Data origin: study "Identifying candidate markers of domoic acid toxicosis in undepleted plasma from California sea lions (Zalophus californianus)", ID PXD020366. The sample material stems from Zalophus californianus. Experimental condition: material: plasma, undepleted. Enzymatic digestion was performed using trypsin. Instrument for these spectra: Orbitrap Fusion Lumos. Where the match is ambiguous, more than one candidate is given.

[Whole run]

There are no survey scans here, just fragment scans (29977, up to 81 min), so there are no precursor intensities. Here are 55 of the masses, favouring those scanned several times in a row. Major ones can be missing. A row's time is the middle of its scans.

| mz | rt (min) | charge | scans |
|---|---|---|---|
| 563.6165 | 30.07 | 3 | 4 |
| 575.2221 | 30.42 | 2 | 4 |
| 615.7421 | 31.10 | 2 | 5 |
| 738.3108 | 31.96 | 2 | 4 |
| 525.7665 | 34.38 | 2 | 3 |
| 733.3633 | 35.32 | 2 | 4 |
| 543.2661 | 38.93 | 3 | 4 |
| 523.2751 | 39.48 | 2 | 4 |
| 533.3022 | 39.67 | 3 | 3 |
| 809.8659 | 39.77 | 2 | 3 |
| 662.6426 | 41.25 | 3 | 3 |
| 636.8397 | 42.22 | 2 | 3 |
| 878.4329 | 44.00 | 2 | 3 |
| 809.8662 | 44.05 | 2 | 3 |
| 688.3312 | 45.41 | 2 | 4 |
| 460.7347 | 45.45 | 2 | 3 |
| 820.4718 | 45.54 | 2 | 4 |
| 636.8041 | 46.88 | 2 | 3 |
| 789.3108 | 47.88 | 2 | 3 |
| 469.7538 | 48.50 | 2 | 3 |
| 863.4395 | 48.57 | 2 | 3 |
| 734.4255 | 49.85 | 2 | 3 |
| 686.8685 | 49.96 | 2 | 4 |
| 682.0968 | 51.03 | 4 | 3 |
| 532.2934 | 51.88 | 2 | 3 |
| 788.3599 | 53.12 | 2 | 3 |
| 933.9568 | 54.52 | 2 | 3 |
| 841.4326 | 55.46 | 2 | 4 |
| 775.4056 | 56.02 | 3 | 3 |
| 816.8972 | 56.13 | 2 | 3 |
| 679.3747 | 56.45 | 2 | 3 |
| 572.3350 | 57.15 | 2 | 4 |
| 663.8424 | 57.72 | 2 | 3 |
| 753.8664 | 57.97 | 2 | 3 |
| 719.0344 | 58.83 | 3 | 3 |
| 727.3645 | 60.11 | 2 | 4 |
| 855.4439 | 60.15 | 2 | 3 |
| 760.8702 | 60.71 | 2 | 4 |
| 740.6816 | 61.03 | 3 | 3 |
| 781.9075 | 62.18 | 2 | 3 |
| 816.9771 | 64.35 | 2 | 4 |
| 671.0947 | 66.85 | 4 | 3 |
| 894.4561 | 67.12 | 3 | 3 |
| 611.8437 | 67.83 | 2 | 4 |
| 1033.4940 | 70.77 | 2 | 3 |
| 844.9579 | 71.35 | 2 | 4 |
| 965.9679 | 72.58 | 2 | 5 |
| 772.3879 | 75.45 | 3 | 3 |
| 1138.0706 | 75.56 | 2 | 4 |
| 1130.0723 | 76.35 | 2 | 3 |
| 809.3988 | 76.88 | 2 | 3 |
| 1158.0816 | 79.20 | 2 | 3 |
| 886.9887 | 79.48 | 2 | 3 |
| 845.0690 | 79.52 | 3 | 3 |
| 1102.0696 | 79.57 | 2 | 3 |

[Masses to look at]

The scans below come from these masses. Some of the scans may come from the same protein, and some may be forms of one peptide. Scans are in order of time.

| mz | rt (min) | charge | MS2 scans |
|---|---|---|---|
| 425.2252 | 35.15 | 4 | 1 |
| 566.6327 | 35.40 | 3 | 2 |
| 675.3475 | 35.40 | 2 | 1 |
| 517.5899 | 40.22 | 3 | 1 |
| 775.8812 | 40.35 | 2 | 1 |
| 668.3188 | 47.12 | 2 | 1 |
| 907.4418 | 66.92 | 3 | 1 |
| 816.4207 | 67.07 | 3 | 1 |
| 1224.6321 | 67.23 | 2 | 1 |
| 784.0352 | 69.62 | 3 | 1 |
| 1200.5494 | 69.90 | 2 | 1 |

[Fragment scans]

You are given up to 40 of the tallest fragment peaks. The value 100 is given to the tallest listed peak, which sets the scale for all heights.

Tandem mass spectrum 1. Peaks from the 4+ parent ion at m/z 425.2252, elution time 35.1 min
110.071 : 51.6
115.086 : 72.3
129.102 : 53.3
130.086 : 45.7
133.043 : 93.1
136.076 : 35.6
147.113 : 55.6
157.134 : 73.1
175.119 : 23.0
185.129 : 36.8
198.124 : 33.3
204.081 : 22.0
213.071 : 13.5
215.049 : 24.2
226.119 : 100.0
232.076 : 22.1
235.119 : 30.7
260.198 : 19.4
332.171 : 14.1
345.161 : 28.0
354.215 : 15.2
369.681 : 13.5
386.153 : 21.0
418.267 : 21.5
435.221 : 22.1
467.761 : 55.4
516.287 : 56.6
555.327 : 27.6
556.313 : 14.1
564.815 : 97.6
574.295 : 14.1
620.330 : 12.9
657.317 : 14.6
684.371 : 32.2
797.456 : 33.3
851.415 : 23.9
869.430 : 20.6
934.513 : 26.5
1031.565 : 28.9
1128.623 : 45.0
Putative peptide: LAC(+57.02)PQPPHIEHGTIK
Estimated confidence: near certain
From: Complement factor H isoform X2 (CFH, A0A6P9EY91)
Interpreted peaks: H immonium 110.071, y1-H2O 129.102, y1-NH3 130.086, C(cam) immonium 133.043, y1 147.113, a2 157.134, b2 185.129, int. PQ-CO 198.124, int. AC(+57.02)-CO 204.081, int. PQ 226.119, int. AC(+57.02) 232.076, int. PH 235.119, y2 260.198, int. PPH 332.171, b3 345.161, int. C(+57.02)PQ 386.153, y4 418.267, y8(2+) 467.761, y9(2+) 516.287, y5 555.327, y10(2+) 564.815, y11-NH3(2+) 620.330, y6 684.371, y7 797.456, y8 934.513, y9 1031.565, y10 1128.623

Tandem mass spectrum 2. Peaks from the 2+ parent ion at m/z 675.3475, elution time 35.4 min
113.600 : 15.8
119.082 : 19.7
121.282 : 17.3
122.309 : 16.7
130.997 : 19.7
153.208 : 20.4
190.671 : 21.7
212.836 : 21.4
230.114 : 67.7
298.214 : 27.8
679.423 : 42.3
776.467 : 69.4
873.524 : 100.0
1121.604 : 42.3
Putative peptide: TQSC(+57.02)PPPPQIPK
Estimated confidence: very likely
From: Complement factor H isoform X2 (CFH, A0A6P9EY91)
Interpreted peaks: b2 230.114, y6 679.423, y7 776.467, y8 873.524

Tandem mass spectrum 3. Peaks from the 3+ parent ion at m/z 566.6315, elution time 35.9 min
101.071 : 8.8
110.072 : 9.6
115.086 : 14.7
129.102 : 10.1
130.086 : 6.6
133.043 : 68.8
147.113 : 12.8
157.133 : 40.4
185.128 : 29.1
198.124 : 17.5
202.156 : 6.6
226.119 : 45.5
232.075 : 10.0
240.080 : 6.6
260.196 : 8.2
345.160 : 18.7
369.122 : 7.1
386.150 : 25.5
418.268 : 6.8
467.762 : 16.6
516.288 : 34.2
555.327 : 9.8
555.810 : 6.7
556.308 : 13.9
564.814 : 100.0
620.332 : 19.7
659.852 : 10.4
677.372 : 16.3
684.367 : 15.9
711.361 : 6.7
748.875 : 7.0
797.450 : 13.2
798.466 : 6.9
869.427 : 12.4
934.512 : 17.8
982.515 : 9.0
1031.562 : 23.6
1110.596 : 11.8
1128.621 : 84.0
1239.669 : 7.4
The same neutral mass as scan 1, at another charge. Recurring here: scan 1's y6, y7, y8, y8(2+), y9, y9(2+), y10 and y10(2+).
Putative peptide: LAC(+57.02)PQPPHIEHGTIK
Estimated confidence: near certain
From: Complement factor H isoform X2 (CFH, A0A6P9EY91)
Interpreted peaks: Q immonium 101.071, H immonium 110.072, y1-H2O 129.102, y1-NH3 130.086, C(cam) immonium 133.043, y1 147.113, a2 157.133, b2 185.128, int. PQ-CO 198.124, int. PQ 226.119, int. AC(+57.02) 232.075, y2 260.196, b3 345.160, int. C(+57.02)PQ 386.150, y4 418.268, y8(2+) 467.762, y9(2+) 516.288, y5 555.327, y10-H2O(2+) 555.810, y10-NH3(2+) 556.308, y10(2+) 564.814, y11-NH3(2+) 620.332, y12(2+) 677.372, y6 684.367, int. PPHIEH 711.361, y13-NH3(2+) 748.875, y7 797.450, y8 934.512, y9 1031.562, y10-H2O 1110.596, y10 1128.621, y11-NH3 1239.669

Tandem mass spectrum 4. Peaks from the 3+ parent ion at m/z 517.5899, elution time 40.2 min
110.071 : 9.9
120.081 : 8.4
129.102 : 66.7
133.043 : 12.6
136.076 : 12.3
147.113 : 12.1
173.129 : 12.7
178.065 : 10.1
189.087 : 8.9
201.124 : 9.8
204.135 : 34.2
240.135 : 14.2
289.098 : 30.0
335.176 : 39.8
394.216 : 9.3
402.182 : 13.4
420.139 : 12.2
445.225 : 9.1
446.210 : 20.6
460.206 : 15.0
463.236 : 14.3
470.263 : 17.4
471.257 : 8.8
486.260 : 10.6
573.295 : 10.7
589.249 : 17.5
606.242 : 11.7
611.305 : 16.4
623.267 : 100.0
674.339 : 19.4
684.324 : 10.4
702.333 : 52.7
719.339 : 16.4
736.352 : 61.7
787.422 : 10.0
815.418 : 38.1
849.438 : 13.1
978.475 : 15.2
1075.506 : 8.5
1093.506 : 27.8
Putative peptide: ISEKDEIIC(+57.02)QMGK
Estimated confidence: near certain
From: Complement factor H isoform X2 (CFH, A0A6P9EY91)
Interpreted peaks: y1-H2O 129.102, C(cam) immonium 133.043, y1 147.113, a2 173.129, b2 201.124, y2 204.135, int. C(+57.02)Q 289.098, y3 335.176, int. IC(+57.02)Q 402.182, int. C(+57.02)QM 420.139, y4-H2O 445.225, y4-NH3 446.210, int. SEKD 460.206, y4 463.236, int. KDEI 486.260, b5 573.295, y5-NH3 606.242, y10(2+) 611.305, y5 623.267, a6 674.339, b6-H2O 684.324, b6 702.333, y12(2+) 719.339, y6 736.352, a7 787.422, b7 815.418, y7 849.438, y8 978.475, y9 1093.506

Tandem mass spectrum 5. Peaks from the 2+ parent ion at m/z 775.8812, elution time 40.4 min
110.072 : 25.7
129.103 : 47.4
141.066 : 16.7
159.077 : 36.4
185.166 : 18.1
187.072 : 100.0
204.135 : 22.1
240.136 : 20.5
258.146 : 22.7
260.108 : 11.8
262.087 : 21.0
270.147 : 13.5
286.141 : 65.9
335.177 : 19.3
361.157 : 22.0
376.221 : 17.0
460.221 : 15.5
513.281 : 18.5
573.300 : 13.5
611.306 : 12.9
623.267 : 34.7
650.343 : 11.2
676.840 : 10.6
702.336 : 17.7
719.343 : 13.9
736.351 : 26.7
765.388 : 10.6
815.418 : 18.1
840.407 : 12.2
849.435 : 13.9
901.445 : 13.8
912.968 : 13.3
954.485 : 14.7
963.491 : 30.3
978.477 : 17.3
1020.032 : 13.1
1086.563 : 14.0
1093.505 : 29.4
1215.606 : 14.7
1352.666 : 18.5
The same neutral mass as scan 4, at another charge and at about the same time. Shared peaks include that scan's y3, y5, y6, y7, y8, y9, y10(2+) and y12(2+).
Putative peptide: ISEKDEIIC(+57.02)QMGK
Estimated confidence: near certain
From: Complement factor H isoform X2 (CFH, A0A6P9EY91)
Interpreted peaks: y1-H2O 129.103, y2 204.135, y3 335.177, y10(2+) 611.306, y5 623.267, b6 702.336, y12(2+) 719.343, y6 736.351, b7 815.418, y7 849.435, y8 978.477, y9 1093.505

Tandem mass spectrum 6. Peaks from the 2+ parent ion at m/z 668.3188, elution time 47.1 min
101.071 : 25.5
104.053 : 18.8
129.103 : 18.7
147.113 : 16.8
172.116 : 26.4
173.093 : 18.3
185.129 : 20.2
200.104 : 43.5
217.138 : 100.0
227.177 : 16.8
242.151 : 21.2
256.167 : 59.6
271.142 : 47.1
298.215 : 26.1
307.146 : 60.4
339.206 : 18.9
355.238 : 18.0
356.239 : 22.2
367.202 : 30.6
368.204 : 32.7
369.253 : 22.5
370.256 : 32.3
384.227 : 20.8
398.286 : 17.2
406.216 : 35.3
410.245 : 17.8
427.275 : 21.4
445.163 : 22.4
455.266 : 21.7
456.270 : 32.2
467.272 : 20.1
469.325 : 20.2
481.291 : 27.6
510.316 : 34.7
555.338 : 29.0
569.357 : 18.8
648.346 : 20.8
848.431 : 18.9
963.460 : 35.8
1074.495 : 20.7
Putative peptide: MLQDAEEIVC(+57.02)K
Estimated confidence: near certain
From: Complement factor H isoform X2 (CFH, A0A6P9EY91)
Interpreted peaks: Q immonium 101.071, M immonium 104.053, y1-H2O 129.103, y1 147.113, a2 217.138, y2 307.146, y3 406.216, int. DAEE 445.163, y5 648.346, y7 848.431, y8 963.460, y9-NH3 1074.495

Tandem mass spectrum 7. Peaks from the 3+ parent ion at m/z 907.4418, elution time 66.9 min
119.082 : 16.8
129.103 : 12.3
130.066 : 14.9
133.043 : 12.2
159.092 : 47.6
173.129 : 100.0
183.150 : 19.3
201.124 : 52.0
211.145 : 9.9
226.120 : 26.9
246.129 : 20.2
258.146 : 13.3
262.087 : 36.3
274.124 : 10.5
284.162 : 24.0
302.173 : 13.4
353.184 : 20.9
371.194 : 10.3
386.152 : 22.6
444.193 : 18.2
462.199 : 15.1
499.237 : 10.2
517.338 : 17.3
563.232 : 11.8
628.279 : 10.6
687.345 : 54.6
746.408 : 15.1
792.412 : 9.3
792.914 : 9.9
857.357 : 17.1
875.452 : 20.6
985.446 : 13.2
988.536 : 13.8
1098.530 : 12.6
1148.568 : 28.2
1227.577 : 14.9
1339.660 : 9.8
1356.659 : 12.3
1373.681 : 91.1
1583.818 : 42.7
Putative peptide: SITC(+57.02)ISGMWTPLPQC(+57.02)IENDKLEK
Estimated confidence: very likely
From: Complement factor H isoform X2 (CFH, A0A6P9EY91)
Interpreted peaks: y1-H2O 129.103, C(cam) immonium 133.043, W immonium 159.092, a2 173.129, int. PL-CO 183.150, b2 201.124, int. PL 211.145, int. PQ 226.120, int. C(+57.02)I-CO 246.129, y2-H2O 258.146, int. TC(+57.02) 262.087, int. C(+57.02)I 274.124, b3-H2O 284.162, b3 302.173, int. PQC(+57.02) 386.152, b4-H2O 444.193, b4 462.199, int. LPQC(+57.02) 499.237, y4 517.338, int. PQC(+57.02)IE 628.279, y11(2+) 687.345, y6 746.408, y13(2+) 792.412, y13(2+) 13C 792.914, y7 875.452, y8 988.536, y9 1148.568, y11-NH3 1356.659, y11 1373.681, y13 1583.818

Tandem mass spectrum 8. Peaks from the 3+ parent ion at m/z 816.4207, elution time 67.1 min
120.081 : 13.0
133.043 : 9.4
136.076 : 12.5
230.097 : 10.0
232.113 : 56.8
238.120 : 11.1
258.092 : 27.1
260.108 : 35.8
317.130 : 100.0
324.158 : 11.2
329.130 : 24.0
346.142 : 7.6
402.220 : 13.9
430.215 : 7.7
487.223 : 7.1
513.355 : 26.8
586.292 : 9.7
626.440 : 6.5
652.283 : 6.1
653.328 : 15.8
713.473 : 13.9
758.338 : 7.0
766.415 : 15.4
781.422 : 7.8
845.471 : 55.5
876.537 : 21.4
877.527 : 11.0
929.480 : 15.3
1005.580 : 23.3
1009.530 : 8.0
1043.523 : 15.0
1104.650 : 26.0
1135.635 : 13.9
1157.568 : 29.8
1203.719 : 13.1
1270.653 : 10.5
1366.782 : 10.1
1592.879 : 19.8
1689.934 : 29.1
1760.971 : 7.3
Putative peptide: C(+57.02)VGLPC(+57.02)APPEYVVEYSIPLRK
Estimated confidence: near certain
From: Complement factor H isoform X2 (CFH, A0A6P9EY91)
Interpreted peaks: a1 133.043, Y immonium 136.076, int. PC(+57.02)-CO 230.097, a2 232.113, int. PC(+57.02) 258.092, b2 260.108, b3 317.130, int. PPE 324.158, int. PC(+57.02)A 329.130, a4 402.220, b4 430.215, int. PPEY 487.223, y4 513.355, int. PPEYV 586.292, y5 626.440, int. PC(+57.02)APPE 652.283, y6 713.473, b7 758.338, y14(2+) 845.471, y7 876.537, y8 1005.580, y17(2+) 1009.530, y9 1104.650, y10 1203.719, y11 1366.782, y13 1592.879, y14 1689.934, y15 1760.971
Likely interfering peptide: ESFLNNYIYEVSR, charge 2, m/z 817.40; its peaks: y5 653.328, y6 766.415, y7 929.480, y8 1043.523, y9 1157.568, y10 1270.653

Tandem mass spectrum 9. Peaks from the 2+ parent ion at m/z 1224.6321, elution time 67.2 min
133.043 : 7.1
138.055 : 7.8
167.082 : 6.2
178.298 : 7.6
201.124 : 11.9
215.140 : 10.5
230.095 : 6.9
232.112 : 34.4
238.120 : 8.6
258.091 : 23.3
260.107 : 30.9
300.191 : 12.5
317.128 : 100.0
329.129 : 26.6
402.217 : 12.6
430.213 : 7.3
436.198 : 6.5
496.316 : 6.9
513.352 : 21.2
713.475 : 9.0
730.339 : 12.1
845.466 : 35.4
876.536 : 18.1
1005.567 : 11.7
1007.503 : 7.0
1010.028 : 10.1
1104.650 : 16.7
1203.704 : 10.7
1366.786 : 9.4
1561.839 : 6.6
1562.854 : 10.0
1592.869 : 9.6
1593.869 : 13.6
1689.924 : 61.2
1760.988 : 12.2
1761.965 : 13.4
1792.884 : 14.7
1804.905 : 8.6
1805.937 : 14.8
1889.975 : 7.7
Putative peptide: C(+57.02)VGLPC(+57.02)APPEYVVEYSIPLRK as its M+1 isotope
Estimated confidence: near certain
From: Complement factor H isoform X2 (CFH, A0A6P9EY91)
Interpreted peaks: a1 133.043, int. SI 201.124, int. PC(+57.02)-CO 230.095, a2 232.112, int. PC(+57.02) 258.091, b2 260.107, b3 317.128, int. PC(+57.02)A 329.129, a4 402.217, b4 430.213, y4-NH3 496.316, y4 513.352, y6 713.475, y14(2+) 845.466, y7 876.536, y8 1005.567, y9 1104.650, y10 1203.704, y11 1366.786, y13 1592.869, y13 13C 1593.869, y14 1689.924, y15 1760.988

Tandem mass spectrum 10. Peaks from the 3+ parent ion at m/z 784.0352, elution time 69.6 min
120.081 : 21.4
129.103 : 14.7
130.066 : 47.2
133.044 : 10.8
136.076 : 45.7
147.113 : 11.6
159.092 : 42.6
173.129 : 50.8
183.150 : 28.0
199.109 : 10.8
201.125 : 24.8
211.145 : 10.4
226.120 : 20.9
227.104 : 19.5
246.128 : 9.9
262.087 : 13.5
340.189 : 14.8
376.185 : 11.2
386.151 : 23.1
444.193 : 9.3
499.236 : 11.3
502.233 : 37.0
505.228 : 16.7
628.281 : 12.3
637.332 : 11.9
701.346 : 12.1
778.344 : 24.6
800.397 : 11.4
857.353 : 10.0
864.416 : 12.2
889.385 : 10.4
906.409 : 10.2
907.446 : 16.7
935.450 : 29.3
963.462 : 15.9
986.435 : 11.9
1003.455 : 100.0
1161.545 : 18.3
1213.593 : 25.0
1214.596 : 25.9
Against scan 7, this peptide measures about 370.22 Da lighter. Shared peaks include scan 7's b2. Moved by the same mass: that scan's y4 to 147.113 (y1 here), y6 to 376.185 (y3 here), y7 to 505.228 (y4 here), y9 to 778.344 (y6 here), y11 to 1003.455 (y8 here).
Putative peptide: SITC(+57.02)ISGMWTPLPQC(+57.02)IENDK
Estimated confidence: very likely
From: Complement factor H isoform X2 (CFH, A0A6P9EY91)
Interpreted peaks: y1-H2O 129.103, C(cam) immonium 133.044, y1 147.113, W immonium 159.092, a2 173.129, int. PL-CO 183.150, int. TP 199.109, b2 201.125, int. PL 211.145, int. PQ 226.120, int. TC(+57.02) 262.087, y3 376.185, int. PQC(+57.02) 386.151, b4-H2O 444.193, int. LPQC(+57.02) 499.236, y8(2+) 502.233, y4 505.228, int. PQC(+57.02)IE 628.281, y6 778.344, y7-NH3 889.385, y7 906.409, y8-NH3 986.435, y8 1003.455, y10 1213.593, y10 13C 1214.596

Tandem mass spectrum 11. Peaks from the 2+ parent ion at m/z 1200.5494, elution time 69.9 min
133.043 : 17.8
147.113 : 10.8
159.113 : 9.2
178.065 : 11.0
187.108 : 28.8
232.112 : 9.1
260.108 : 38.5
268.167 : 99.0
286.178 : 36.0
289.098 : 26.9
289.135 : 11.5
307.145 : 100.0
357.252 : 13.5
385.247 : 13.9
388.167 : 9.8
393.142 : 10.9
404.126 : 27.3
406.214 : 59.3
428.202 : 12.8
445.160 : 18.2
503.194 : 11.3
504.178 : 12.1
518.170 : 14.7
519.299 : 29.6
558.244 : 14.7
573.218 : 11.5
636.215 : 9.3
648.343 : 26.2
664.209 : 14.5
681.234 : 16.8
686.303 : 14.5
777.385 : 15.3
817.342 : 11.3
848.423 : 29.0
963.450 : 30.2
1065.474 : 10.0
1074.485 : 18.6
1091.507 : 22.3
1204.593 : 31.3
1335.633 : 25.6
Relative to scan 6, this peptide measures about 1064.46 Da heavier. The peaks in common include that scan's y1, y2, y3, y5, y7 and y8.
Putative peptide: VSVVC(+57.02)QDNYMLQDAEEIVC(+57.02)K
Estimated confidence: near certain
From: Complement factor H isoform X2 (CFH, A0A6P9EY91)
Interpreted peaks: C(cam) immonium 133.043, y1 147.113, a2 159.113, b2 187.108, int. VC(+57.02)-CO 232.112, int. VC(+57.02) 260.108, b3-H2O 268.167, b3 286.178, int. C(+57.02)Q 289.098, y2-H2O 289.135, y2 307.145, a4 357.252, b4 385.247, int. VC(+57.02)Q 388.167, int. DNY 393.142, int. C(+57.02)QD 404.126, y3 406.214, int. DAEE 445.160, int. VC(+57.02)QD 503.194, int. C(+57.02)QDN 518.170, y4 519.299, y5 648.343, y6 777.385, y7 848.423, y8 963.450, b9 1065.474, y9-NH3 1074.485, y9 1091.507, y10 1204.593, y11 1335.633

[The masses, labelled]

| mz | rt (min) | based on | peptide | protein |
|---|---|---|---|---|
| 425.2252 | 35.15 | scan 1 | LAC(+57.02)PQPPHIEHGTIK | CFH |
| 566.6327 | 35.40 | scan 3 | LAC(+57.02)PQPPHIEHGTIK | CFH |
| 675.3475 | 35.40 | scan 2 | TQSC(+57.02)PPPPQIPK | CFH |
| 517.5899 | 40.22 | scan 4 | ISEKDEIIC(+57.02)QMGK | CFH |
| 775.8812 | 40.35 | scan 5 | ISEKDEIIC(+57.02)QMGK | CFH |
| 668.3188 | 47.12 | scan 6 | MLQDAEEIVC(+57.02)K | CFH |
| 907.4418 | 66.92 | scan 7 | SITC(+57.02)ISGMWTPLPQC(+57.02)IENDKLEK | CFH |
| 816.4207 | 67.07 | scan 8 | C(+57.02)VGLPC(+57.02)APPEYVVEYSIPLRK | CFH |
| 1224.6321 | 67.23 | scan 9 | C(+57.02)VGLPC(+57.02)APPEYVVEYSIPLRK as its M+1 isotope | CFH |
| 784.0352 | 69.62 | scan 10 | SITC(+57.02)ISGMWTPLPQC(+57.02)IENDK | CFH |
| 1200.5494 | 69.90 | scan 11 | VSVVC(+57.02)QDNYMLQDAEEIVC(+57.02)K | CFH |

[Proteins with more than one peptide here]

- Scans 1, 2, 3, 4, 5, 6, 7, 8, 9, 10 and 11: 8 peptides of Complement factor H isoform X2 (CFH, A0A6P9EY91). These scans cover residues 428-450, 504-515, 531-550, 564-578, 611-623 and 630-650 of its 937 residues.